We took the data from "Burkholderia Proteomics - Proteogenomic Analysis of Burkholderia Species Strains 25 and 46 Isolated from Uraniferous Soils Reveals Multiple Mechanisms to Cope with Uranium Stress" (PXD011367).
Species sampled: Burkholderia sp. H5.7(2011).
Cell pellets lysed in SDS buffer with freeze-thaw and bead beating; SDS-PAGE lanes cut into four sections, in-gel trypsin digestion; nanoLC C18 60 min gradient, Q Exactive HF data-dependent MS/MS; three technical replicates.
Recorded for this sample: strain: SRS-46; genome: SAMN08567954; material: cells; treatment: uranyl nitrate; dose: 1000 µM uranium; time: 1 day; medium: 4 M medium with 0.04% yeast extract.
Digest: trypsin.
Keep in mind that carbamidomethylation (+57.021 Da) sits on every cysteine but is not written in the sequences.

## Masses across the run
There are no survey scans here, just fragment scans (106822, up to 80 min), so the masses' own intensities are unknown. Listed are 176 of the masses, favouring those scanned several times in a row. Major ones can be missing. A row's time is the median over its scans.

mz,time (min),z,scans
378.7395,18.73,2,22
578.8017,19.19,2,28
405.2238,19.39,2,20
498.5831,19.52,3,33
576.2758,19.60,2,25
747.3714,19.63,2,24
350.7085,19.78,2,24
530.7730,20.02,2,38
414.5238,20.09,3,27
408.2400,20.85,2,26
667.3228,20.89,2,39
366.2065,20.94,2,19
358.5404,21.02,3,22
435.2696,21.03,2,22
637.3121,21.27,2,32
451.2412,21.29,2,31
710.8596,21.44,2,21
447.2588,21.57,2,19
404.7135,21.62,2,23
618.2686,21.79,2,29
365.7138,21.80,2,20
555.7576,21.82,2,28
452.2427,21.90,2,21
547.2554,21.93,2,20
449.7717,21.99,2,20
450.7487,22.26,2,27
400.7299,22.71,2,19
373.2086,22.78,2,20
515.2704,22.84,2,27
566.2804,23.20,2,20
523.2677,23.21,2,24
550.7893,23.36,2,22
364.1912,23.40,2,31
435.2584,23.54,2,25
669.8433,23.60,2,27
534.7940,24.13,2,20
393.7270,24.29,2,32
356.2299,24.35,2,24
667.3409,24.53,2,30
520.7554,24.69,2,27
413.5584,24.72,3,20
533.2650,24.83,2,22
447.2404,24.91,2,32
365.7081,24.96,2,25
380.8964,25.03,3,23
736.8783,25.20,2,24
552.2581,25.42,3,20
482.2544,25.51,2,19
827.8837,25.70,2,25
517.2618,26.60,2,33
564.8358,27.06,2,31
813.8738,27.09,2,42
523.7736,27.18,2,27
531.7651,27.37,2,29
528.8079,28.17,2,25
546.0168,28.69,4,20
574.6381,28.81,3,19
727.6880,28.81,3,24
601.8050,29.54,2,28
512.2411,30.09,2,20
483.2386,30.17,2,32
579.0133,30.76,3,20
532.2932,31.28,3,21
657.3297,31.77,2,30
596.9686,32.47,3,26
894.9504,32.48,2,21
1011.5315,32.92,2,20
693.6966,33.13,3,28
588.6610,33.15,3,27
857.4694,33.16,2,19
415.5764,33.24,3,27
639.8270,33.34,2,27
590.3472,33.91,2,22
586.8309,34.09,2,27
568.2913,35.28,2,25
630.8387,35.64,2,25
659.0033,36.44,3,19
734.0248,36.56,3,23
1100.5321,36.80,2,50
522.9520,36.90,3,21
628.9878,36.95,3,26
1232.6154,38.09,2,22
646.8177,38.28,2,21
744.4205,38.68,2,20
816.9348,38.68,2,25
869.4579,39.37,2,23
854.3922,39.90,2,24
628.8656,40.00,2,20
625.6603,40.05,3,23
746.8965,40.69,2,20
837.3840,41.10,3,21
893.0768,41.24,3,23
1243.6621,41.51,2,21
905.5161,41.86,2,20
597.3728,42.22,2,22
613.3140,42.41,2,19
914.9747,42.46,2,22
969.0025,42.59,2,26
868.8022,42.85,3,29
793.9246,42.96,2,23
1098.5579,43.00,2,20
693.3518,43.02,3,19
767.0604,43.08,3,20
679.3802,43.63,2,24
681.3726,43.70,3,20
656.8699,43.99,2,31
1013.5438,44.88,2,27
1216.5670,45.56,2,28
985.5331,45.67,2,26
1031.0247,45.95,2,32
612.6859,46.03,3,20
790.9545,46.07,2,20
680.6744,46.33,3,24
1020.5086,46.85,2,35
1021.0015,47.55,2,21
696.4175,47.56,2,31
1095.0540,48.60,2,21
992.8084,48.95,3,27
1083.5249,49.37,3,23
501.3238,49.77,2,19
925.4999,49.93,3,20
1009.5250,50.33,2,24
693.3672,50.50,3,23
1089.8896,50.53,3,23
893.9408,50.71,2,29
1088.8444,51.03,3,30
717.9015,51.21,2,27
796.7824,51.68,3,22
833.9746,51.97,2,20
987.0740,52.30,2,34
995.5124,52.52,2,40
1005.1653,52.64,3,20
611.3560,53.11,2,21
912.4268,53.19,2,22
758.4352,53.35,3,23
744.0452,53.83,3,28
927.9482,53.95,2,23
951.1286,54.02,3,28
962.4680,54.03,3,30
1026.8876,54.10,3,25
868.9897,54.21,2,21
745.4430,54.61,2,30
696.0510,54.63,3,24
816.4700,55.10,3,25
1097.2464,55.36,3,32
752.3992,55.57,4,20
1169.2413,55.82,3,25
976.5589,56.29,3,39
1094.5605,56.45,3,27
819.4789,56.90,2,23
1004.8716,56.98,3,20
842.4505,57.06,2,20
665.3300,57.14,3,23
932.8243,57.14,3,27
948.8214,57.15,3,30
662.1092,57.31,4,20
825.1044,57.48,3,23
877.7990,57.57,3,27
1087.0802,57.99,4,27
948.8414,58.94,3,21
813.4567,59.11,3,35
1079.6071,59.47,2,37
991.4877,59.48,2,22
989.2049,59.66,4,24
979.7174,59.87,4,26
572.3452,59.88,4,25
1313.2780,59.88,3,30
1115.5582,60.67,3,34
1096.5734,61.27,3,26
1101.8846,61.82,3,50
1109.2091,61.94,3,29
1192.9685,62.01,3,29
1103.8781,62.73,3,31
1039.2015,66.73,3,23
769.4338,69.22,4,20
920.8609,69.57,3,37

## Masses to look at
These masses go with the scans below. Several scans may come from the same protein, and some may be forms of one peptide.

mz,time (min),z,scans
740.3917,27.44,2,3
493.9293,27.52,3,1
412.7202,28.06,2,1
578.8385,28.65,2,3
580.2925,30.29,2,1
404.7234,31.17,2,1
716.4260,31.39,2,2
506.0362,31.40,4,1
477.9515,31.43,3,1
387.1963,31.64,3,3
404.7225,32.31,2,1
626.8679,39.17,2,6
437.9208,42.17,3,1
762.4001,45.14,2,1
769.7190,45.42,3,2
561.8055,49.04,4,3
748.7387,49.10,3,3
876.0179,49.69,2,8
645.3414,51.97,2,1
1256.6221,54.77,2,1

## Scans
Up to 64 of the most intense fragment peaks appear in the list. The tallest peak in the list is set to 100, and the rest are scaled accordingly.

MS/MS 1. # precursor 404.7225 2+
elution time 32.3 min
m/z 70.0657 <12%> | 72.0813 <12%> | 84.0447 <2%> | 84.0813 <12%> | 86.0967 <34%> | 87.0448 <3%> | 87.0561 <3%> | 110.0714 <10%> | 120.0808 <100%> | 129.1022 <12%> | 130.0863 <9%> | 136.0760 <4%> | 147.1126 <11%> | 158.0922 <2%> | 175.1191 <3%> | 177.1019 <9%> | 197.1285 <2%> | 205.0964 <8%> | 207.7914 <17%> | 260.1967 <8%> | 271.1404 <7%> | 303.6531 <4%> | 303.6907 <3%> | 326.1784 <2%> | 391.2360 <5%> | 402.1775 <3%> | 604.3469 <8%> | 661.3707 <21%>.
Fragment annotation: 72.0813 = imm V, 84.0813 = imm K-NH3, 86.0967 = imm L/I, 87.0561 = imm N, 120.0808 = imm F, 129.1022 = y1-H2O, 130.0863 = y1-NH3, 147.1126 = y1, 177.1019 = a2, 205.0964 = b2, 260.1967 = y2, 271.1404 = GNV internal, 391.2360 = y3, 402.1775 = GNVM internal, 604.3469 = y5, 661.3707 = y6
Match: FGNVMLK [very strong, 98%]
Protein: Dihydrolipoyl dehydrogenase (WS90_21670, A0A118KZ44, Burkholderia cepacia)

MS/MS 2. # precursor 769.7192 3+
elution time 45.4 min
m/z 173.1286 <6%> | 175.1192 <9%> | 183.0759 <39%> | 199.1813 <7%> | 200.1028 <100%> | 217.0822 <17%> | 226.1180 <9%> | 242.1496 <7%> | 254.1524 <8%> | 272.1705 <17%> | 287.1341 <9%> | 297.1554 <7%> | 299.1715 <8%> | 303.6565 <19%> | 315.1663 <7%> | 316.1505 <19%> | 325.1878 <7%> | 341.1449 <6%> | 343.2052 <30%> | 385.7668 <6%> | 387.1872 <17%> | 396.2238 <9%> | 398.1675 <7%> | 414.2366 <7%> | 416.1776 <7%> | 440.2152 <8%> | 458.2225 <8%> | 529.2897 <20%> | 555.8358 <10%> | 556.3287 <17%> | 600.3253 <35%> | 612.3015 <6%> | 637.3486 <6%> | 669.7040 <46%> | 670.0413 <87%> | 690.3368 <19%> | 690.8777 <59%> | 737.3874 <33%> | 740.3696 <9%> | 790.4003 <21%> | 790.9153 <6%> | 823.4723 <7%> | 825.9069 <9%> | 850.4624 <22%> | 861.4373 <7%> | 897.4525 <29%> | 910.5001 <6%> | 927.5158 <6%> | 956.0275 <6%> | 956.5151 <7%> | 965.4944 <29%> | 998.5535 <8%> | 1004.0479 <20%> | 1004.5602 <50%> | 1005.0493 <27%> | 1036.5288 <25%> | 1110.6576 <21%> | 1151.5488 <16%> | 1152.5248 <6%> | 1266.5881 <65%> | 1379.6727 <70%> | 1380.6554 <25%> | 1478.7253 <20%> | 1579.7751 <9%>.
Fragment annotation: 175.1192 = y1, 183.0759 = b2-NH3, 200.1028 = b2, 217.0822 = SE internal, 242.1496 = VAA internal, 272.1705 = y2, 287.1341 = b3, 315.1663 = AAAT internal, 316.1505 = SEV internal, 343.2052 = y3, 387.1872 = SEVA internal, 398.1675 = b4-H2O, 416.1776 = b4, 529.2897 = y4, 600.3253 = y5, 690.3368 = y12²⁺, 737.3874 = y6, 790.4003 = y14²⁺, 825.9069 = y15²⁺, 850.4624 = y7, 861.4373 = y16²⁺, 965.4944 = y8, 1036.5288 = y9, 1151.5488 = y10, 1266.5881 = y11, 1379.6727 = y12, 1478.7253 = y13, 1579.7751 = y14
Match: AQSEVAAATVIDDADIHAWAPR [very strong, 99%]
Protein: Dihydrolipoamide acetyltransferase component of pyruvate dehydrogenase complex (WT26_18235, A0A1B4PV15, Burkholderia cepacia)

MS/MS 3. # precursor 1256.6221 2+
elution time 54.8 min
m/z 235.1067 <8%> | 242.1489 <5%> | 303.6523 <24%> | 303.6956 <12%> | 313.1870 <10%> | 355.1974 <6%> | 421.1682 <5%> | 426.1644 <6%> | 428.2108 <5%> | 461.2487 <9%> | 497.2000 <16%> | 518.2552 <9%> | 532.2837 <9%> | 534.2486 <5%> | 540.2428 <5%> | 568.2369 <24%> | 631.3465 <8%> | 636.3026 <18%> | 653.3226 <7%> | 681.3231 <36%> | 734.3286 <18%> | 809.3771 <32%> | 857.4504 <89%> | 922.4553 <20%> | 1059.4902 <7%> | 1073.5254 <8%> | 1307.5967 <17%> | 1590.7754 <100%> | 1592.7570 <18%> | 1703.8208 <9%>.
Fragment annotation: 235.1067 = b2, 242.1489 = LQ internal, 313.1870 = ALQ internal, 355.1974 = PSVA internal, 426.1644 = YFD internal, 428.2108 = DALQ internal, 461.2487 = y4, 497.2000 = b4, 518.2552 = PSVAY internal, 532.2837 = y5, 540.2428 = a5, 568.2369 = b5, 631.3465 = y6, 653.3226 = a6, 681.3231 = b6, 809.3771 = b7, 857.4504 = y8, 922.4553 = b8, 1073.5254 = y10, 1590.7754 = y15
Match: AYFDALQIPSVAYTDPEVAWAGK [very strong, 99%]
Protein: Dihydrolipoyl dehydrogenase (WS90_21670, A0A118KZ44, Burkholderia cepacia)

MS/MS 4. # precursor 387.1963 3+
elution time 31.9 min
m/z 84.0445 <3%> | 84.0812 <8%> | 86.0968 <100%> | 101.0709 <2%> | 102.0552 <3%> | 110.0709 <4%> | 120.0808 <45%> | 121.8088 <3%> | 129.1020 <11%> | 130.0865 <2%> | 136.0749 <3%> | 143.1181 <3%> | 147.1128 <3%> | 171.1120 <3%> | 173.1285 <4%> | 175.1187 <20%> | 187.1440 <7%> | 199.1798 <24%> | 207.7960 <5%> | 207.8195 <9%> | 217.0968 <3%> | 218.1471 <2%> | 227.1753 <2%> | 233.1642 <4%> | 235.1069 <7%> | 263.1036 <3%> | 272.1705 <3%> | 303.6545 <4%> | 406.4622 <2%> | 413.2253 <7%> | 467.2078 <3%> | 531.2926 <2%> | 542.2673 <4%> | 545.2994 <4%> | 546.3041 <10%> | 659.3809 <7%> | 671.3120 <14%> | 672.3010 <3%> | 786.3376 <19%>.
Fragment annotation: 84.0445 = imm E-H2O, 86.0968 = imm L/I, 102.0552 = imm E, 110.0709 = imm H, 120.0808 = imm F, 175.1187 = y1, 199.1798 = a2, 227.1753 = b2, 235.1069 = FD-CO internal, 263.1036 = FD internal, 413.2253 = y3, 467.2078 = y7²⁺, 542.2673 = y4, 671.3120 = y5, 786.3376 = y6
Match: LIFDEETHR [very strong, 99%]
Protein: Dihydrolipoyl dehydrogenase (WS90_21670, A0A118KZ44, Burkholderia cepacia)

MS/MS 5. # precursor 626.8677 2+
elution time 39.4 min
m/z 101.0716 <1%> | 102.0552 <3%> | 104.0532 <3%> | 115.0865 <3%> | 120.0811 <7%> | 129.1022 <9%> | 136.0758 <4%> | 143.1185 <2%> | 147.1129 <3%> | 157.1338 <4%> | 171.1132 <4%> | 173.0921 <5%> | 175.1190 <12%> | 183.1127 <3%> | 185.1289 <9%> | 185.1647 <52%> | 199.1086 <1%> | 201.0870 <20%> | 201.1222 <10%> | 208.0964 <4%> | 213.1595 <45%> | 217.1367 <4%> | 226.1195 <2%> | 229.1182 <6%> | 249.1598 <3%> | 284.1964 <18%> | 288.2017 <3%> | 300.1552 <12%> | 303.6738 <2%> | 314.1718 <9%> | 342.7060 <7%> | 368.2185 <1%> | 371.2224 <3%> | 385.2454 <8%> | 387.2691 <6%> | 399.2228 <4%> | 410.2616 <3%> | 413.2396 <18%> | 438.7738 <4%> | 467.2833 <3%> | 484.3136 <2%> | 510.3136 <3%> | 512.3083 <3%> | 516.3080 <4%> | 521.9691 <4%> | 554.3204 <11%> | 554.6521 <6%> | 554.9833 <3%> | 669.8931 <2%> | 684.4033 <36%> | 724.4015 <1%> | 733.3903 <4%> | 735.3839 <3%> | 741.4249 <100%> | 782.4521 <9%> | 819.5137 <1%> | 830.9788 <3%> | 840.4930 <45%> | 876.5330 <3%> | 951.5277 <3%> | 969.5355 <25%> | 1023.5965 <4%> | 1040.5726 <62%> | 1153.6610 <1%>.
Fragment annotation: 102.0552 = imm E, 157.1338 = LA-CO internal, 173.0921 = AE-CO internal, 175.1190 = y1, 185.1289 = LA internal, 185.1647 = a2, 201.0870 = AE internal, 201.1222 = EV-CO internal, 213.1595 = b2, 226.1195 = GPA internal, 229.1182 = EV internal, 284.1964 = b3, 288.2017 = y2, 300.1552 = AEV internal, 314.1718 = LAE internal, 342.7060 = y6²⁺, 385.2454 = a4, 387.2691 = y3, 413.2396 = b4, 484.3136 = a5, 512.3083 = b5, 516.3080 = y4, 684.4033 = y6, 724.4015 = y7-NH3, 741.4249 = y7, 840.4930 = y8, 951.5277 = y9-H2O, 969.5355 = y9, 1040.5726 = y10, 1153.6610 = y11
Match: VLAEVGPAEVLR [very strong, 99%]
Protein: Dihydrolipoamide acetyltransferase component of pyruvate dehydrogenase complex (WT26_18235, A0A1B4PV15, Burkholderia cepacia)

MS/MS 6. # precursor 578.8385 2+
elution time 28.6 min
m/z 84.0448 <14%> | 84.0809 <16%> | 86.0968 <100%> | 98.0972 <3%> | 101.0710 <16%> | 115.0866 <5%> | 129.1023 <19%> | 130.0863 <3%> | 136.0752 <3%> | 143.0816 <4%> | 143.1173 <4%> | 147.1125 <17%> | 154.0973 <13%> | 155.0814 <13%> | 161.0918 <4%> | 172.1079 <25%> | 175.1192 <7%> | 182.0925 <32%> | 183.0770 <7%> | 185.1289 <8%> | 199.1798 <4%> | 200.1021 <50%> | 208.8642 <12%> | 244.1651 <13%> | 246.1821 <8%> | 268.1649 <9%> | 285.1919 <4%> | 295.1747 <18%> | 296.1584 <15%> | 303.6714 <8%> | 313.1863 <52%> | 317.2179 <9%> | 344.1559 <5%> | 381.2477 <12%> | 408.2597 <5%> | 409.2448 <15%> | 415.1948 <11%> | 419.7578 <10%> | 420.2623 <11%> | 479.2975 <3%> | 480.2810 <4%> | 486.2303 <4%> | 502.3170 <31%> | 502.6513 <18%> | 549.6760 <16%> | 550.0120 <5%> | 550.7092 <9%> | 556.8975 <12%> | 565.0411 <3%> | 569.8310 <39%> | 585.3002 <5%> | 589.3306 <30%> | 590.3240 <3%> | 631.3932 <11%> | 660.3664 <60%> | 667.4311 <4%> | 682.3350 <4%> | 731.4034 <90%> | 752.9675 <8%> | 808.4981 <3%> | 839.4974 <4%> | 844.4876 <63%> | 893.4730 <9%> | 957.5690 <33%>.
Fragment annotation: 84.0448 = imm Q-NH3, 84.0809 = imm K-NH3, 86.0968 = imm L/I, 101.0710 = a1, 115.0866 = AA-CO internal, 129.1023 = y1-H2O, 130.0863 = y1-NH3, 143.0816 = AA internal, 147.1125 = y1, 172.1079 = a2, 182.0925 = b2-H2O, 183.0770 = b2-NH3, 185.1289 = AI internal, 200.1021 = b2, 246.1821 = y2, 285.1919 = a3, 296.1584 = b3-NH3, 313.1863 = b3, 317.2179 = y3, 344.1559 = AGSQ internal, 408.2597 = b4-H2O, 409.2448 = b4-NH3, 480.2810 = b5-NH3, 569.8310 = parent-H2O²⁺, 589.3306 = y6, 660.3664 = y7, 731.4034 = y8, 844.4876 = y9, 957.5690 = y10
Match: QAIIAAGSQAVK [very strong, 99%]
Protein: Dihydrolipoyl dehydrogenase (WS90_21670, A0A118KZ44, Burkholderia cepacia)

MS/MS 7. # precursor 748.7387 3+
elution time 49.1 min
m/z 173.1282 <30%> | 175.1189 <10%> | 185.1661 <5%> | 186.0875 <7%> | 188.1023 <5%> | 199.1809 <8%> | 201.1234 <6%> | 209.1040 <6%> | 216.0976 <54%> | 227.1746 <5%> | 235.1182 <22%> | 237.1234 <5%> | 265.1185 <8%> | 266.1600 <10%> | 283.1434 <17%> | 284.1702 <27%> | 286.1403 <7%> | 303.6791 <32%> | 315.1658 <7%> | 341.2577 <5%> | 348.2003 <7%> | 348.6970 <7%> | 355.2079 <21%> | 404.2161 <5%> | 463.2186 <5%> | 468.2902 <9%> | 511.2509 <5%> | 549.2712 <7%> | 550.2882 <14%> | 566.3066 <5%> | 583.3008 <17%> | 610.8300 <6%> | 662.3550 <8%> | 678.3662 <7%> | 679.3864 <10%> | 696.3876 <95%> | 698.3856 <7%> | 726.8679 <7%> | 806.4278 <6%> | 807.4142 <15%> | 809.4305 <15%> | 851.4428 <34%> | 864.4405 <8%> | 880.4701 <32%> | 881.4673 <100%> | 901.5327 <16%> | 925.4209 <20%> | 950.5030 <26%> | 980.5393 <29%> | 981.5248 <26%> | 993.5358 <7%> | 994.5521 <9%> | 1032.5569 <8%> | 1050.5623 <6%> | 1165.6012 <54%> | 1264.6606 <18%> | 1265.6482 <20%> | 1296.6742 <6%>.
Fragment annotation: 186.0875 = GQ internal, 188.1023 = a2, 209.1040 = AH internal, 216.0976 = b2, 235.1182 = PH internal, 266.1600 = y2-H2O, 284.1702 = y2, 286.1403 = IGD internal, 315.1658 = b3, 348.2003 = PHI internal, 348.6970 = y6²⁺, 355.2079 = y3, 404.2161 = y7-NH3²⁺, 468.2902 = y4, 549.2712 = b5, 566.3066 = PHIFA internal, 583.3008 = b11²⁺, 662.3550 = b6, 679.3864 = PHIFAI internal, 696.3876 = y6, 807.4142 = y7-NH3, 809.4305 = b7, 864.4405 = y8-NH3, 880.4701 = b8, 881.4673 = y8, 980.5393 = y9, 993.5358 = b9, 1032.5569 = b10-H2O, 1050.5623 = b10, 1165.6012 = b11, 1264.6606 = b12
Match: TNVPHIFAIGDVVGQPMLAHK [very strong, 99%]
Protein: Dihydrolipoyl dehydrogenase (WS90_21670, A0A118KZ44, Burkholderia cepacia)

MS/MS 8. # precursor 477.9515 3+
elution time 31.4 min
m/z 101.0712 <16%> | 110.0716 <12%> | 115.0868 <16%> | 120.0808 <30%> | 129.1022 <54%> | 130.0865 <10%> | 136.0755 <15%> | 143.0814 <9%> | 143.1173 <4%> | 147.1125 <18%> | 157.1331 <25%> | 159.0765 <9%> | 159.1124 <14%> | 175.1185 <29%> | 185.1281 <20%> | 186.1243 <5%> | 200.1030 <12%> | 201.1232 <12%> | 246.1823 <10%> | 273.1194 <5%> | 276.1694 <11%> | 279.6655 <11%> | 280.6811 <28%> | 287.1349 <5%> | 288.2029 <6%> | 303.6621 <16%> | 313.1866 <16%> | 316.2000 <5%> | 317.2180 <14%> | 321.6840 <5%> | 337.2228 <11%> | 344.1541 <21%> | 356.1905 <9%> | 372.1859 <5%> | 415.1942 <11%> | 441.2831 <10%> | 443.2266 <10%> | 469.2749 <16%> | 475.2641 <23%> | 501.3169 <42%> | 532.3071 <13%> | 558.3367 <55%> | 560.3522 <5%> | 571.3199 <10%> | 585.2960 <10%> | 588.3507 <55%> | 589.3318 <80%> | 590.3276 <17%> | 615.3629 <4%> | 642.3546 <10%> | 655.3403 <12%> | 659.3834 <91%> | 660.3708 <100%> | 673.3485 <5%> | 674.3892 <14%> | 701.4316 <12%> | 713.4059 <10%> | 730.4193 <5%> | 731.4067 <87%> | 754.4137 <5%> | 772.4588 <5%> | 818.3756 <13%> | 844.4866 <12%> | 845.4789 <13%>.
Compared with scan 6, the neutral mass is about 275.17 Da heavier. The peaks in common include scan 6's y1, y2, y3, y6, y7, y8 and y9. Moved by the same mass: scan 6's b2 to 475.2641 (b4 here), b3 to 588.3507 (b5 here).
Fragment annotation: 101.0712 = imm Q, 115.0868 = AA-CO internal, 120.0808 = imm F, 129.1022 = y1-H2O, 130.0865 = y1-NH3, 143.0814 = AA internal, 147.1125 = y1, 157.1331 = AI-CO internal, 159.1124 = y3²⁺, 185.1281 = AI internal, 200.1030 = QA internal, 246.1823 = y2, 273.1194 = GSQ internal, 276.1694 = b2, 287.1349 = SQA internal, 313.1866 = QAI internal, 317.2180 = y3, 321.6840 = y7-H2O²⁺, 344.1541 = AGSQ internal, 441.2831 = KQAI internal, 475.2641 = b4, 532.3071 = y5, 560.3522 = a5, 571.3199 = b5-NH3, 588.3507 = b5, 589.3318 = y6, 642.3546 = y7-H2O, 660.3708 = y7, 701.4316 = b6, 731.4067 = y8, 772.4588 = b7, 844.4866 = y9
Match: FKQAIIAAGSQAVK [very strong, 99%]
Protein: Dihydrolipoyl dehydrogenase (WS90_21670, A0A118KZ44, Burkholderia cepacia)

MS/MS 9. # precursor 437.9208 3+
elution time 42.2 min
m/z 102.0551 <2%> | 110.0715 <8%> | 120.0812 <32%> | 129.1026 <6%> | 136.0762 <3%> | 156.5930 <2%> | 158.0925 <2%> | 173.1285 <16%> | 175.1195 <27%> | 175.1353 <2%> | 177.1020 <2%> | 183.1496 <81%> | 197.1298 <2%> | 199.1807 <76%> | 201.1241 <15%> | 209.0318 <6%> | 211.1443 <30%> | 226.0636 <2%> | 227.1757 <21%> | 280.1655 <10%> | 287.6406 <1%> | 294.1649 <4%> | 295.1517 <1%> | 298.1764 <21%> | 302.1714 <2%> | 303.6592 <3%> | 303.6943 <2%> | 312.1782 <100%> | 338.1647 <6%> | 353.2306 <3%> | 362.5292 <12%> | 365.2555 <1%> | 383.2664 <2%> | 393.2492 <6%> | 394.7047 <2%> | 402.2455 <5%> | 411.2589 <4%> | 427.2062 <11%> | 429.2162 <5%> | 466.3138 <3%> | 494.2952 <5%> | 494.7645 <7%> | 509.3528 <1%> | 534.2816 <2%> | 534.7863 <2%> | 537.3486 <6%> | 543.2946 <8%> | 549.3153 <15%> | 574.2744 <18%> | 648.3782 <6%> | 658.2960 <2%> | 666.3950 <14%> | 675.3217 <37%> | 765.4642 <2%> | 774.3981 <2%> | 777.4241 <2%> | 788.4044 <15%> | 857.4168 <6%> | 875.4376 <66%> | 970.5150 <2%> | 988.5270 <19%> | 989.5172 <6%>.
Fragment annotation: 110.0715 = imm H, 120.0812 = imm F, 156.5930 = y2²⁺, 158.0925 = y1-NH3, 173.1285 = LS-CO internal, 175.1195 = y1, 183.1496 = LP-CO internal, 199.1807 = a2, 201.1241 = LS internal, 211.1443 = LP internal, 227.1757 = b2, 280.1655 = PLS-H2O internal, 287.6406 = y4²⁺, 294.1649 = y2-H2O, 295.1517 = y2-NH3, 298.1764 = PLS internal, 302.1714 = SLT internal, 312.1782 = y2, 338.1647 = y5²⁺, 362.5292 = y9³⁺, 394.7047 = y6²⁺, 411.2589 = LPLS internal, 427.2062 = y3, 429.2162 = y7-H2O²⁺, 494.7645 = y8²⁺, 534.2816 = y9-H2O²⁺, 534.7863 = y9-H2O²⁺ isotope, 543.2946 = y9²⁺, 574.2744 = y4, 658.2960 = y5-NH3, 675.3217 = y5, 788.4044 = y6, 875.4376 = y7, 970.5150 = y8-H2O, 988.5270 = y8
Match: LLPLSLTFDHR [very strong, 99%]
Protein: Dihydrolipoamide acetyltransferase component of pyruvate dehydrogenase complex (WT26_18235, A0A1B4PV15, Burkholderia cepacia)

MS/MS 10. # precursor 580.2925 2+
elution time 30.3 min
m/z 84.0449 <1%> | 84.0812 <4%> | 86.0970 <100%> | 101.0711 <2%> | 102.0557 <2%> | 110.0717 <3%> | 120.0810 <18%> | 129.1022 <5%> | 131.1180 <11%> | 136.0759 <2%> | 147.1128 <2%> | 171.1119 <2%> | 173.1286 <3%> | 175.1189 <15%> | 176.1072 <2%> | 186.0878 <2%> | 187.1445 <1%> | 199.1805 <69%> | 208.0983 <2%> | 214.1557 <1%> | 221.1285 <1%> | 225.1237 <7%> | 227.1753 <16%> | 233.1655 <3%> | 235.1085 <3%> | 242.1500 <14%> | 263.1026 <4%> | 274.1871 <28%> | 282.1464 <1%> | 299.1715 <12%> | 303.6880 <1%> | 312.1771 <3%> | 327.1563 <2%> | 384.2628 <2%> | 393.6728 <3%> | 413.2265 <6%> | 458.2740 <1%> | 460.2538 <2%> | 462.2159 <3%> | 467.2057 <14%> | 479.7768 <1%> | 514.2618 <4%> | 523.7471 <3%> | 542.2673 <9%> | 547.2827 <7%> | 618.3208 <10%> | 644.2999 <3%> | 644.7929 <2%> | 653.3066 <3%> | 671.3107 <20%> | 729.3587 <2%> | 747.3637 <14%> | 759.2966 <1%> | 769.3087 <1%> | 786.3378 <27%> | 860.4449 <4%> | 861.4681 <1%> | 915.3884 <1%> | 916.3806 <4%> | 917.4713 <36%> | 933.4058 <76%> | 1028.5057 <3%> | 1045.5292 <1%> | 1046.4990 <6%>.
Same neutral mass as scan 4, at another charge, but 2 min earlier. The peaks in common include scan 4's b2, y1, y3, y4, y5, y6 and y7²⁺.
Fragment annotation: 84.0449 = imm E-H2O, 86.0970 = imm L/I, 102.0557 = imm E, 110.0717 = imm H, 120.0810 = imm F, 175.1189 = y1, 199.1805 = a2, 227.1753 = b2, 235.1085 = FD-CO internal, 263.1026 = FD internal, 312.1771 = y2, 327.1563 = y5-H2O²⁺, 393.6728 = y6²⁺, 413.2265 = y3, 467.2057 = y7²⁺, 523.7471 = y8²⁺, 542.2673 = y4, 653.3066 = y5-H2O, 671.3107 = y5, 747.3637 = b6, 769.3087 = y6-NH3, 786.3378 = y6, 915.3884 = y7-H2O, 916.3806 = y7-NH3, 933.4058 = y7, 1046.4990 = y8
Match: LIFDEETHR [very strong, 99%]
Protein: Dihydrolipoyl dehydrogenase (WS90_21670, A0A118KZ44, Burkholderia cepacia)
Further peaks fit a co-eluting peptide: IQGLEASADVR, 2+, precursor 579.81. Ions: 242.1500 = b2, 274.1871 = y2, 299.1715 = b3, 460.2538 = y4, 547.2827 = y5, 618.3208 = y6, 860.4449 = y8, 917.4713 = y9, 1045.5292 = y10

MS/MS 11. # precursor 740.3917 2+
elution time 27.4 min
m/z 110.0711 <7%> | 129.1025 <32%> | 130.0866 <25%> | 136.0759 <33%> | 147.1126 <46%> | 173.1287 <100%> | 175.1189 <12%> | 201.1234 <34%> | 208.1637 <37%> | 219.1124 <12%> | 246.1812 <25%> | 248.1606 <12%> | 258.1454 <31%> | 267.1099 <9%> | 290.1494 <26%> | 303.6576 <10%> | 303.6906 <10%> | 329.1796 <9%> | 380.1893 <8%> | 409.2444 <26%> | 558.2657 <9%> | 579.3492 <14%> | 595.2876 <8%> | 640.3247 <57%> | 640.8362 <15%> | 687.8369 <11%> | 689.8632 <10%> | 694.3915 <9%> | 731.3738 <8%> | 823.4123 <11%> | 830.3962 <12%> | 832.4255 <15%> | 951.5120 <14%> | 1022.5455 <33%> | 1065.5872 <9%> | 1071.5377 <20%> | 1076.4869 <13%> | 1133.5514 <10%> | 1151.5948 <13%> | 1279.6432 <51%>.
Fragment annotation: 129.1025 = y1-H2O, 130.0866 = y1-NH3, 136.0759 = imm Y, 147.1126 = y1, 173.1287 = a2, 201.1234 = b2, 246.1812 = y2, 258.1454 = b3, 329.1796 = b4, 409.2444 = y3, 579.3492 = y5, 640.3247 = y12²⁺, 689.8632 = y13²⁺, 731.3738 = parent-H2O²⁺, 823.4123 = y7, 951.5120 = y8, 1022.5455 = y9, 1071.5377 = b11, 1151.5948 = y10, 1279.6432 = y12
Match: TVGAEAKEDGIYVK [very strong, 99%]
Protein: Dihydrolipoyl dehydrogenase (WS90_21670, A0A118KZ44, Burkholderia cepacia)

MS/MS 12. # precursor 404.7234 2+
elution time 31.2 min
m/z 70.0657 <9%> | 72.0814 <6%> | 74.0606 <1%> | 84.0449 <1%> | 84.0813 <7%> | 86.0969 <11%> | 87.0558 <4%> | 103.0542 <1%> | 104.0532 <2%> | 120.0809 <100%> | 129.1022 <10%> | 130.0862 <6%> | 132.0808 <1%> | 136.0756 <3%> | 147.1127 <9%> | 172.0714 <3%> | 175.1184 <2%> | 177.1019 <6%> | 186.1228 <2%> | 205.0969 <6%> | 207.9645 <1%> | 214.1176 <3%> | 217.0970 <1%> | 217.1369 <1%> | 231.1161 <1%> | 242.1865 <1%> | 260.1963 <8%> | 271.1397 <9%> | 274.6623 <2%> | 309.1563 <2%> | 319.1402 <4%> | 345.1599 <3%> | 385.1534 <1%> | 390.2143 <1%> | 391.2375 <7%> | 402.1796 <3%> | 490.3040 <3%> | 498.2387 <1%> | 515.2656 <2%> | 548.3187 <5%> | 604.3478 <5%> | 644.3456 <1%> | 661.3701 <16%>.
Same precursor as scan 1. Shared peaks include that scan's b2, y1, y2, y3, y5 and y6.
Fragment annotation: 72.0814 = imm V, 84.0813 = imm K-NH3, 86.0969 = imm L/I, 87.0558 = imm N, 104.0532 = imm M, 120.0809 = imm F, 129.1022 = y1-H2O, 130.0862 = y1-NH3, 147.1127 = y1, 172.0714 = GN internal, 177.1019 = a2, 186.1228 = NV-CO internal, 205.0969 = b2, 214.1176 = NV internal, 231.1161 = VM internal, 242.1865 = y2-H2O, 260.1963 = y2, 271.1397 = GNV internal, 319.1402 = b3, 345.1599 = NVM internal, 391.2375 = y3, 402.1796 = GNVM internal, 490.3040 = y4, 604.3478 = y5, 644.3456 = y6-NH3, 661.3701 = y6
Match: FGNVMLK [very strong, 99%]
Protein: Dihydrolipoyl dehydrogenase (WS90_21670, A0A118KZ44, Burkholderia cepacia)

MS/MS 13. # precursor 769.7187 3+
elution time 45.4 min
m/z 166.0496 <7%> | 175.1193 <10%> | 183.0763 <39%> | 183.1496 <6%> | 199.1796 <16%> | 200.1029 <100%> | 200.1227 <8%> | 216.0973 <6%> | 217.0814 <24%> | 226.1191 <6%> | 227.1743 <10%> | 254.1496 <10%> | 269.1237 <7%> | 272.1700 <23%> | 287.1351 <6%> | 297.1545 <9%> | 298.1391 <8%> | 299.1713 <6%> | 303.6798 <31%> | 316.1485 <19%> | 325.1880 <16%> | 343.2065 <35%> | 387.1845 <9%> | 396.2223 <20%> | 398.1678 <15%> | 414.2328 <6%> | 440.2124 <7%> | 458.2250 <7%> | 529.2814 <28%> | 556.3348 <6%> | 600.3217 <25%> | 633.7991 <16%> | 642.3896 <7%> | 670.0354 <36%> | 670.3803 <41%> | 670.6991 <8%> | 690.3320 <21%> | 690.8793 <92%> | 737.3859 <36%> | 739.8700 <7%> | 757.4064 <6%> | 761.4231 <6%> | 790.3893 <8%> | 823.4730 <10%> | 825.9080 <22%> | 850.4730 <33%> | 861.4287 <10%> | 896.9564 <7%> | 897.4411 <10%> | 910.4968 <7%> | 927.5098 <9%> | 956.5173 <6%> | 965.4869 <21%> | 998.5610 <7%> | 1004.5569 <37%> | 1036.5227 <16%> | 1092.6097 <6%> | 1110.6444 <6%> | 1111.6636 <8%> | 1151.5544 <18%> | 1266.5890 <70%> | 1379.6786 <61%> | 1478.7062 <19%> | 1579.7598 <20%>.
The same precursor as scan 2 and at about the same time. Shared peaks include that scan's y11, y12, y12²⁺, y13, y14, y14²⁺, y15²⁺ and y16²⁺.
Fragment annotation: 175.1193 = y1, 183.0763 = b2-NH3, 200.1029 = b2, 216.0973 = QS internal, 217.0814 = SE internal, 269.1237 = b3-H2O, 272.1700 = y2, 287.1351 = b3, 298.1391 = SEV-H2O internal, 316.1485 = SEV internal, 343.2065 = y3, 387.1845 = SEVA internal, 398.1678 = b4-H2O, 529.2814 = y4, 600.3217 = y5, 633.7991 = y11²⁺, 690.3320 = y12²⁺, 737.3859 = y6, 739.8700 = y13²⁺, 790.3893 = y14²⁺, 825.9080 = y15²⁺, 850.4730 = y7, 861.4287 = y16²⁺, 896.9564 = y17²⁺, 965.4869 = y8, 1036.5227 = y9, 1151.5544 = y10, 1266.5890 = y11, 1379.6786 = y12, 1478.7062 = y13, 1579.7598 = y14
Match: AQSEVAAATVIDDADIHAWAPR [very strong, 99%]
Protein: Dihydrolipoamide acetyltransferase component of pyruvate dehydrogenase complex (WT26_18235, A0A1B4PV15, Burkholderia cepacia)

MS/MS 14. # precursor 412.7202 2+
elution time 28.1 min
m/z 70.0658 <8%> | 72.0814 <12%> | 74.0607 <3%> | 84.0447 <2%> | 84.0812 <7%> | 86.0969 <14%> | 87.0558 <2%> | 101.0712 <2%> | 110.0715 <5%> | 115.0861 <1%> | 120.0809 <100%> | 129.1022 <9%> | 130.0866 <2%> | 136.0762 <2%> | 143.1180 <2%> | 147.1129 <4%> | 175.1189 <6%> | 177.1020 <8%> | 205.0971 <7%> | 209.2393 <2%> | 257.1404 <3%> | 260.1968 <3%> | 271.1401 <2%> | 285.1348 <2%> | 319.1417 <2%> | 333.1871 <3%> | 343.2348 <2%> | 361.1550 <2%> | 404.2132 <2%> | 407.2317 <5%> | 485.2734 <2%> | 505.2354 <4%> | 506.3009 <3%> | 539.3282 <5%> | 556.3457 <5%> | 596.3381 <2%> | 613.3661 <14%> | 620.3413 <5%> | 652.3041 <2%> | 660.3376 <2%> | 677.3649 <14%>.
Against scan 12, the neutral mass is about 15.99 Da heavier. Shared peaks include that scan's b2, b3, y1 and y2. Shifted by that mass: scan 12's y3 to 407.2317, y4 to 506.3009, y5 to 620.3413, y6 to 677.3649.
Fragment annotation: 72.0814 = imm V, 84.0812 = imm K-NH3, 86.0969 = imm L/I, 87.0558 = imm N, 120.0809 = imm F, 129.1022 = y1-H2O, 130.0866 = y1-NH3, 147.1129 = y1, 177.1020 = a2, 205.0971 = b2, 260.1968 = y2, 271.1401 = GNV internal, 319.1417 = b3, 343.2348 = y3-CH4SO, 361.1550 = NVM[+15.9949] internal, 407.2317 = y3, 506.3009 = y4, 556.3457 = y5-CH4SO, 613.3661 = y6-CH4SO, 620.3413 = y5, 660.3376 = y6-NH3, 677.3649 = y6
Match: FGNVM[+15.9949]LK [very strong, 99%]
Protein: Dihydrolipoyl dehydrogenase (WS90_21670, A0A118KZ44, Burkholderia cepacia)
Further peaks fit a co-eluting peptide: AAKDVVFGDSAR, 3+, precursor 412.55. Ions: 175.1189 = y1, 333.1871 = y3, 485.2734 = b5, 505.2354 = y5, 652.3041 = y6

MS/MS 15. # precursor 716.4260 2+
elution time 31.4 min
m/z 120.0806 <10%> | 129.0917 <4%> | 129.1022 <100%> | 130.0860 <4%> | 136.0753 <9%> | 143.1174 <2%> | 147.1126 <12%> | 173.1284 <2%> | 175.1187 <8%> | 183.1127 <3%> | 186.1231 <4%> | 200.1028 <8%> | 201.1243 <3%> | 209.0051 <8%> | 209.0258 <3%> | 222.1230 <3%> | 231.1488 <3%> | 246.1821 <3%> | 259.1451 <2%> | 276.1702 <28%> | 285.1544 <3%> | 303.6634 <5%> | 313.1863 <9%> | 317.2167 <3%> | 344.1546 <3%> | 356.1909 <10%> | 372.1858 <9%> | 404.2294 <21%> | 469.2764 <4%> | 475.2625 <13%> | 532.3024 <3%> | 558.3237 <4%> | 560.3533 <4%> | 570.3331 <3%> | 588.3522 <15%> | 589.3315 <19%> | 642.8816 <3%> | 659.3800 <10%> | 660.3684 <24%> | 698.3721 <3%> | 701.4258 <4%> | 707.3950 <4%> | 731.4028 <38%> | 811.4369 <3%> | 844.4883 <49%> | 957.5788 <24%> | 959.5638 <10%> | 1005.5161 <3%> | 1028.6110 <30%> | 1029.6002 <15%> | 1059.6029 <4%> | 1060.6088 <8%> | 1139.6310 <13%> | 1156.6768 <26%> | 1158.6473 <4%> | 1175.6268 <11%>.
The same neutral mass as scan 8, in a different charge state and at about the same time. The peaks in common include scan 8's y1, y2, y3, y5, y6, y7, y8 and y9.
Fragment annotation: 120.0806 = imm F, 129.1022 = y1-H2O, 130.0860 = y1-NH3, 147.1126 = y1, 200.1028 = QA internal, 246.1821 = y2, 259.1451 = b2-NH3, 276.1702 = b2, 313.1863 = QAI internal, 317.2167 = y3, 344.1546 = AGSQ internal, 404.2294 = b3, 475.2625 = b4, 532.3024 = y5, 558.3237 = b11²⁺, 560.3533 = a5, 570.3331 = b5-H2O, 588.3522 = b5, 589.3315 = y6, 642.8816 = y13²⁺, 660.3684 = y7, 701.4258 = b6, 731.4028 = y8, 844.4883 = y9, 957.5788 = y10, 1028.6110 = y11, 1139.6310 = y12-NH3, 1156.6768 = y12
Match: FKQAIIAAGSQAVK [strong, 90%]
Protein: Dihydrolipoyl dehydrogenase (WS90_21670, A0A118KZ44, Burkholderia cepacia)

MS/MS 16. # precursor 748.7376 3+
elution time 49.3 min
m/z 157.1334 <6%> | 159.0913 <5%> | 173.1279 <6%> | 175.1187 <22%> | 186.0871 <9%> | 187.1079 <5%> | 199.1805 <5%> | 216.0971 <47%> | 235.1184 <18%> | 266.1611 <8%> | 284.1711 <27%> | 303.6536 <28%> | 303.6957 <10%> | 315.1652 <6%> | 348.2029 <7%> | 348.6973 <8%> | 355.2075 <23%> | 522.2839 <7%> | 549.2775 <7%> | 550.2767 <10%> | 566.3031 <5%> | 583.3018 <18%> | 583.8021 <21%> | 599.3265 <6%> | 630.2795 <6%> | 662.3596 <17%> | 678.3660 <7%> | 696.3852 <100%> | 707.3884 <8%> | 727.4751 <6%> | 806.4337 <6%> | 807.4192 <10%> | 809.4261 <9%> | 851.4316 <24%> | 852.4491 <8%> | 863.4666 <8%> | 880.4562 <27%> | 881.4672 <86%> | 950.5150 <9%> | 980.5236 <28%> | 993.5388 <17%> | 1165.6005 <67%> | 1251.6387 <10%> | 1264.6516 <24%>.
The same precursor as scan 7 and at about the same time. The peaks in common include scan 7's b11²⁺, b12, y2, y3, y6, y6²⁺, y8 and y9.
Fragment annotation: 186.0871 = GQ internal, 216.0971 = b2, 235.1184 = PH internal, 266.1611 = y2-H2O, 284.1711 = y2, 315.1652 = b3, 348.2029 = PHI internal, 348.6973 = y6²⁺, 355.2075 = y3, 549.2775 = b5, 550.2767 = PMLAH internal, 566.3031 = PHIFA internal, 583.3018 = b11²⁺, 583.8021 = b11²⁺ isotope, 599.3265 = y5, 662.3596 = b6, 696.3852 = y6, 807.4192 = y7-NH3, 809.4261 = b7, 880.4562 = b8, 881.4672 = y8, 980.5236 = y9, 993.5388 = b9, 1165.6005 = b11, 1251.6387 = y12, 1264.6516 = b12
Match: TNVPHIFAIGDVVGQPMLAHK [very strong, 99%]
Protein: Dihydrolipoyl dehydrogenase (WS90_21670, A0A118KZ44, Burkholderia cepacia)

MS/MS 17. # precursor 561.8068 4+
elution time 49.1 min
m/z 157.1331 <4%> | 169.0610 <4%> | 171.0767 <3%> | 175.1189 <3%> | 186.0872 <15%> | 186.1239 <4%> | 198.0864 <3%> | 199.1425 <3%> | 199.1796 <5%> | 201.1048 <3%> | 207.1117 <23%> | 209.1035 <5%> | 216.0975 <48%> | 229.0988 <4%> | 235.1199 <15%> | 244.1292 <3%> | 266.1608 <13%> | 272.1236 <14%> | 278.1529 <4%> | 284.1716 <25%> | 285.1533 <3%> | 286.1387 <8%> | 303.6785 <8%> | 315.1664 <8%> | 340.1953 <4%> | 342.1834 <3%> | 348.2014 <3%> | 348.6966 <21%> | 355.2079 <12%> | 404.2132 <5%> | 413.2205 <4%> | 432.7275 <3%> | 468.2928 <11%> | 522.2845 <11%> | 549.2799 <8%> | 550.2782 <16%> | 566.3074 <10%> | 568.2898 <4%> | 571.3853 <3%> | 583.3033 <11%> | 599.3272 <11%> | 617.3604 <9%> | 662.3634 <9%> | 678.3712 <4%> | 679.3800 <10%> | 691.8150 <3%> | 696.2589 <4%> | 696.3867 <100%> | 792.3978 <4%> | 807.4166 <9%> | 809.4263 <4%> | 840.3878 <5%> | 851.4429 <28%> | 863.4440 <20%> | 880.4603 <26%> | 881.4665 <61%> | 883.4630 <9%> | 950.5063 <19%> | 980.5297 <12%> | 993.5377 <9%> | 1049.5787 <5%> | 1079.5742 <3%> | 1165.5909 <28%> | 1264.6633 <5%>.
The same neutral mass as scan 7, at another charge and at about the same time. Shared peaks include that scan's b12, y2, y3, y4, y6, y6²⁺, y8 and y9.
Fragment annotation: 186.0872 = GQ internal, 198.0864 = b2-H2O, 199.1425 = VV internal, 201.1048 = PM-CO internal, 209.1035 = AH internal, 216.0975 = b2, 229.0988 = PM internal, 235.1199 = PH internal, 266.1608 = y2-H2O, 272.1236 = GDV internal, 284.1716 = y2, 285.1533 = VGQ internal, 286.1387 = IGD internal, 315.1664 = b3, 342.1834 = PML internal, 348.2014 = PHI internal, 348.6966 = y6²⁺, 355.2079 = y3, 404.2132 = y7-NH3²⁺, 413.2205 = PMLA internal, 432.7275 = y8-NH3²⁺, 468.2928 = y4, 549.2799 = b5, 550.2782 = PMLAH internal, 566.3074 = PHIFA internal, 583.3033 = b11²⁺, 599.3272 = y5, 662.3634 = b6, 696.3867 = y6, 792.3978 = b7-NH3, 807.4166 = y7-NH3, 809.4263 = b7, 863.4440 = b8-NH3, 880.4603 = b8, 881.4665 = y8, 980.5297 = y9, 993.5377 = b9, 1165.5909 = b11, 1264.6633 = b12
Match: TNVPHIFAIGDVVGQPMLAHK [very strong, 99%]
Protein: Dihydrolipoyl dehydrogenase (WS90_21670, A0A118KZ44, Burkholderia cepacia)

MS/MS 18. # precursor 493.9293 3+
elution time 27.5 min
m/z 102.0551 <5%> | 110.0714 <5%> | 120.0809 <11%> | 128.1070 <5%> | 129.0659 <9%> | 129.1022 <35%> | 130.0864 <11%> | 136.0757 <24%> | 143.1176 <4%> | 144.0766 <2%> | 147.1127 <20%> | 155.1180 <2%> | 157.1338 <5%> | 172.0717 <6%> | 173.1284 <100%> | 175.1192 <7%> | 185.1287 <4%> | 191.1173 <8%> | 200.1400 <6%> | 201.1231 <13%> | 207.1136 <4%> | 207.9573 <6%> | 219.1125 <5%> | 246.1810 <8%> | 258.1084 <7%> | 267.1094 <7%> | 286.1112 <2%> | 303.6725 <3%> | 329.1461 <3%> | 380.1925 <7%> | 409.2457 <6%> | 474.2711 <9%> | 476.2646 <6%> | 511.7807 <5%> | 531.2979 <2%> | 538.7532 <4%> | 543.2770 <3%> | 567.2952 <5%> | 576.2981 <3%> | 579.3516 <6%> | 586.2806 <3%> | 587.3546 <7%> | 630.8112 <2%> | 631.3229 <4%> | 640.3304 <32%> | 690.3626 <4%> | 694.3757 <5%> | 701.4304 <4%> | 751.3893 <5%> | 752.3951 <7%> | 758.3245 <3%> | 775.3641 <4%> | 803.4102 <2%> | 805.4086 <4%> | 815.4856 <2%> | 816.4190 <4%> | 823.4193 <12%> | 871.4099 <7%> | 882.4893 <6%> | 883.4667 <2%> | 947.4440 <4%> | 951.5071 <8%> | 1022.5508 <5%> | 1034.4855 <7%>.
Same neutral mass as scan 11, in a different charge state and at about the same time. Recurring here: scan 11's y1, y2, y3, y5, y7, y8, y9 and y12²⁺.
Fragment annotation: 102.0551 = imm E, 129.0659 = GA internal, 129.1022 = y1-H2O, 130.0864 = y1-NH3, 136.0757 = imm Y, 147.1127 = y1, 173.1284 = a2, 200.1400 = AK internal, 201.1231 = b2, 246.1810 = y2, 258.1084 = GAE internal, 329.1461 = GAEA internal, 409.2457 = y3, 476.2646 = y8²⁺, 511.7807 = y9²⁺, 567.2952 = y10-H2O²⁺, 576.2981 = y10²⁺, 579.3516 = y5, 631.3229 = y12-H2O²⁺, 640.3304 = y12²⁺, 694.3757 = y6, 805.4086 = y7-H2O, 823.4193 = y7, 951.5071 = y8, 1022.5508 = y9
Match: TVGAEAKEDGIYVK [very strong, 99%]
Protein: Dihydrolipoyl dehydrogenase (WS90_21670, A0A118KZ44, Burkholderia cepacia)

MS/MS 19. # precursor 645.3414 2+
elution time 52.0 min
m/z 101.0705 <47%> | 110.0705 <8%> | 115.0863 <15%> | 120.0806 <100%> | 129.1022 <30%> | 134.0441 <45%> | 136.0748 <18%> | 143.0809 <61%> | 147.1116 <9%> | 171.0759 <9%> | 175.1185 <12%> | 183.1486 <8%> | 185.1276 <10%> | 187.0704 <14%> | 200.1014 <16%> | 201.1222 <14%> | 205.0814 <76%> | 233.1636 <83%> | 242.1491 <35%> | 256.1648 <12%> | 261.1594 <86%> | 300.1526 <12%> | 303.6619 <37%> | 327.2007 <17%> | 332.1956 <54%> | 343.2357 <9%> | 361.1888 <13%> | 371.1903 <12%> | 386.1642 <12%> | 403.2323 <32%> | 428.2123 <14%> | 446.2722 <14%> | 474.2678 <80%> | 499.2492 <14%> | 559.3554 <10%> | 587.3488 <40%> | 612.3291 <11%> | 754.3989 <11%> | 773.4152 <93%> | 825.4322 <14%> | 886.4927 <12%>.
Fragment annotation: 101.0705 = imm Q, 115.0863 = AA-CO internal, 120.0806 = imm F, 134.0441 = y1, 143.0809 = AA internal, 185.1276 = LA internal, 187.0704 = y2-H2O, 200.1014 = QA internal, 205.0814 = y2, 233.1636 = a2, 242.1491 = LQ internal, 256.1648 = LAA internal, 261.1594 = b2, 300.1526 = IAD internal, 327.2007 = LAAA internal, 332.1956 = b3, 371.1903 = AIAD internal, 386.1642 = y4-H2O, 403.2323 = b4, 428.2123 = ADLQ internal, 446.2722 = a5, 474.2678 = b5, 499.2492 = y5-H2O, 559.3554 = a6, 587.3488 = b6, 773.4152 = b8, 886.4927 = b9
Match: FLAAAIADLQAAD [very strong, 99%]
Protein: Dihydrolipoamide acetyltransferase component of pyruvate dehydrogenase complex (WT26_18235, A0A1B4PV15, Burkholderia cepacia)

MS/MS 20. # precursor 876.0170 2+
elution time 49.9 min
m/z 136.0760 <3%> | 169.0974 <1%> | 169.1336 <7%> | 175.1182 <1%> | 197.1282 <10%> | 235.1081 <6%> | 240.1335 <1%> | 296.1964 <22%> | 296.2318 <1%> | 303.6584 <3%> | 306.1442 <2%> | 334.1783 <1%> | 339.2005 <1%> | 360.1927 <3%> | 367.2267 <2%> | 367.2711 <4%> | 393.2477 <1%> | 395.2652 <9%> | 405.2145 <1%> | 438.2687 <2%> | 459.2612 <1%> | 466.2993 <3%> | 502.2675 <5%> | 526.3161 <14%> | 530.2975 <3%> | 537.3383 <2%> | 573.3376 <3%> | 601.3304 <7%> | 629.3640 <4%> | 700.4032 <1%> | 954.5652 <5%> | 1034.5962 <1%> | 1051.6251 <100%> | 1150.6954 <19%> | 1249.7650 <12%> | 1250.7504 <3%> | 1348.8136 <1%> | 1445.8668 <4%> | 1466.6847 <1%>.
Fragment annotation: 136.0760 = imm Y, 169.0974 = AP internal, 169.1336 = PV-CO internal, 175.1182 = y1, 197.1282 = PV internal, 235.1081 = b2, 240.1335 = AAP internal, 296.1964 = PVV internal, 306.1442 = b3, 339.2005 = AAPV internal, 360.1927 = y4, 393.2477 = VVPP internal, 395.2652 = PVVV internal, 502.2675 = b5, 526.3161 = y11²⁺, 573.3376 = a6, 601.3304 = b6, 700.4032 = b7, 954.5652 = y10, 1034.5962 = y11-NH3, 1051.6251 = y11, 1150.6954 = y12, 1249.7650 = y13, 1348.8136 = y14, 1445.8668 = y15
Match: YAAPVVVPPTVAILGAGR [very strong, 99%]
Protein: Dihydrolipoamide acetyltransferase component of pyruvate dehydrogenase complex (WT26_18235, A0A1B4PV15, Burkholderia cepacia)

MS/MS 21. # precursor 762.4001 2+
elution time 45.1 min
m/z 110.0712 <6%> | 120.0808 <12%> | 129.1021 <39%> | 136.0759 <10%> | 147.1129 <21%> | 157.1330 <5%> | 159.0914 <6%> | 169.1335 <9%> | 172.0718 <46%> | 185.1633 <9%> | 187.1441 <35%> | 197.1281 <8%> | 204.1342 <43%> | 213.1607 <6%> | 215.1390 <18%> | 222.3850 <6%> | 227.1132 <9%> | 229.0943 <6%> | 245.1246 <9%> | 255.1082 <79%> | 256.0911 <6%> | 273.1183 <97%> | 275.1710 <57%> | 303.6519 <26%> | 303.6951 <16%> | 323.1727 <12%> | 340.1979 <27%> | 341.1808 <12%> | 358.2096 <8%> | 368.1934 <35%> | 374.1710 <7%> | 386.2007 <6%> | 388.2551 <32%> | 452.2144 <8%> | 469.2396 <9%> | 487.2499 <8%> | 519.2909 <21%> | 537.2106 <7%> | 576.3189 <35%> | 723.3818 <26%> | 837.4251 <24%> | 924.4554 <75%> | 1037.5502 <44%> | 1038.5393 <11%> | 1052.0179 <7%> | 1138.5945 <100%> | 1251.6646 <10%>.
Fragment annotation: 120.0808 = imm F, 129.1021 = y1-H2O, 147.1129 = y1, 172.0718 = b2, 187.1441 = TI-CO internal, 197.1281 = TI-H2O internal, 204.1342 = y2, 215.1390 = TI internal, 245.1246 = a3, 255.1082 = b3-H2O, 256.0911 = b3-NH3, 273.1183 = b3, 275.1710 = y3, 358.2096 = a4, 368.1934 = b4-H2O, 386.2007 = b4, 388.2551 = y4, 469.2396 = b5-H2O, 487.2499 = b5, 519.2909 = y5, 576.3189 = y6, 723.3818 = y7, 837.4251 = y8, 924.4554 = y9, 1037.5502 = y10, 1138.5945 = y11, 1251.6646 = y12
Match: GNTITLSNFGMIAGK [very strong, 99%]
Protein: Dihydrolipoamide acetyltransferase component of pyruvate dehydrogenase complex (WT26_18235, A0A1B4PV15, Burkholderia cepacia)

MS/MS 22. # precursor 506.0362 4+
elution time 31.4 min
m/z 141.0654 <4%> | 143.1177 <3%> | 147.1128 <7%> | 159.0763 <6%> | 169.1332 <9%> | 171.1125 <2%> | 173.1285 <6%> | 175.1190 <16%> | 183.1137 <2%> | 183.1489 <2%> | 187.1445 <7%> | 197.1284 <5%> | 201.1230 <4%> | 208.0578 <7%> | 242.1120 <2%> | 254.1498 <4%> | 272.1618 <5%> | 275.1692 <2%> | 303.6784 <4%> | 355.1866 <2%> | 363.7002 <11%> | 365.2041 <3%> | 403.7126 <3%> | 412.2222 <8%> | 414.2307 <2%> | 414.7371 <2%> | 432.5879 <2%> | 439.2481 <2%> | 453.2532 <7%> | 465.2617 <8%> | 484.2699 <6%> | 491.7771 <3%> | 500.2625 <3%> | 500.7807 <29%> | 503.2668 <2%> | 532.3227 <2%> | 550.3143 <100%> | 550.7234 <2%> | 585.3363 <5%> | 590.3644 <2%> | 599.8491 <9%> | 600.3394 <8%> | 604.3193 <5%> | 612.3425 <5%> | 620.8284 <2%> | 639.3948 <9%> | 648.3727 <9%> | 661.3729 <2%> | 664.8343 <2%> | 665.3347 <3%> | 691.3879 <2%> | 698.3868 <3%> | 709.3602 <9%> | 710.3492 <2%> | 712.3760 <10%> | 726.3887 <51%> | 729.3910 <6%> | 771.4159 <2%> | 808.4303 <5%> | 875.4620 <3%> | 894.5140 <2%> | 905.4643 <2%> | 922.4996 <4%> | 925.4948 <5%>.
Fragment annotation: -
Match: unidentified

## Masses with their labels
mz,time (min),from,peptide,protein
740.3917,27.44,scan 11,TVGAEAKEDGIYVK,Dihydrolipoyl dehydrogenase (A0A118KZ44)
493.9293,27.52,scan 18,TVGAEAKEDGIYVK,Dihydrolipoyl dehydrogenase (A0A118KZ44)
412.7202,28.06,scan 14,FGNVM[+15.9949]LK,Dihydrolipoyl dehydrogenase (A0A118KZ44)
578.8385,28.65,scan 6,QAIIAAGSQAVK,Dihydrolipoyl dehydrogenase (A0A118KZ44)
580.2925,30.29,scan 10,LIFDEETHR,Dihydrolipoyl dehydrogenase (A0A118KZ44)
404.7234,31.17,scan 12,FGNVMLK,Dihydrolipoyl dehydrogenase (A0A118KZ44)
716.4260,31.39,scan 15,FKQAIIAAGSQAVK,Dihydrolipoyl dehydrogenase (A0A118KZ44)
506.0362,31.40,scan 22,unknown,-
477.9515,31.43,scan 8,FKQAIIAAGSQAVK,Dihydrolipoyl dehydrogenase (A0A118KZ44)
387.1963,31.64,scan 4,LIFDEETHR,Dihydrolipoyl dehydrogenase (A0A118KZ44)
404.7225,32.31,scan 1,FGNVMLK,Dihydrolipoyl dehydrogenase (A0A118KZ44)
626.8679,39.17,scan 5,VLAEVGPAEVLR,Dihydrolipoamide acetyltransferase component of pyruvate dehydrogenase complex (A0A1B4PV15)
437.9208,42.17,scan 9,LLPLSLTFDHR,Dihydrolipoamide acetyltransferase component of pyruvate dehydrogenase complex (A0A1B4PV15)
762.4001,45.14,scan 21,GNTITLSNFGMIAGK,Dihydrolipoamide acetyltransferase component of pyruvate dehydrogenase complex (A0A1B4PV15)
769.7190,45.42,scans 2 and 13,AQSEVAAATVIDDADIHAWAPR,Dihydrolipoamide acetyltransferase component of pyruvate dehydrogenase complex (A0A1B4PV15)
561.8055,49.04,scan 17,TNVPHIFAIGDVVGQPMLAHK,Dihydrolipoyl dehydrogenase (A0A118KZ44)
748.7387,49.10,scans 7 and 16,TNVPHIFAIGDVVGQPMLAHK,Dihydrolipoyl dehydrogenase (A0A118KZ44)
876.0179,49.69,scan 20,YAAPVVVPPTVAILGAGR,Dihydrolipoamide acetyltransferase component of pyruvate dehydrogenase complex (A0A1B4PV15)
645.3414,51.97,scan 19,FLAAAIADLQAAD,Dihydrolipoamide acetyltransferase component of pyruvate dehydrogenase complex (A0A1B4PV15)
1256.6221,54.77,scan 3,AYFDALQIPSVAYTDPEVAWAGK,Dihydrolipoyl dehydrogenase (A0A118KZ44)

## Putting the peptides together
- Scans 1, 3, 4, 6, 7, 8, 10, 11, 12, 14, 15, 16, 17 and 18: 7 peptides of Dihydrolipoyl dehydrogenase (WS90_21670, A0A118KZ44, Burkholderia cepacia). These scans cover residues 254-267, 345-351, 354-367, 419-439, 456-478 and 515-523 of its 588 residues.
- Scans 2, 5, 9, 13, 19, 20 and 21: 6 peptides of Dihydrolipoamide acetyltransferase component of pyruvate dehydrogenase complex (WT26_18235, A0A1B4PV15, Burkholderia cepacia). These scans cover residues 159-170, 183-204, 293-325, 342-352 and 362-374 of its 374 residues.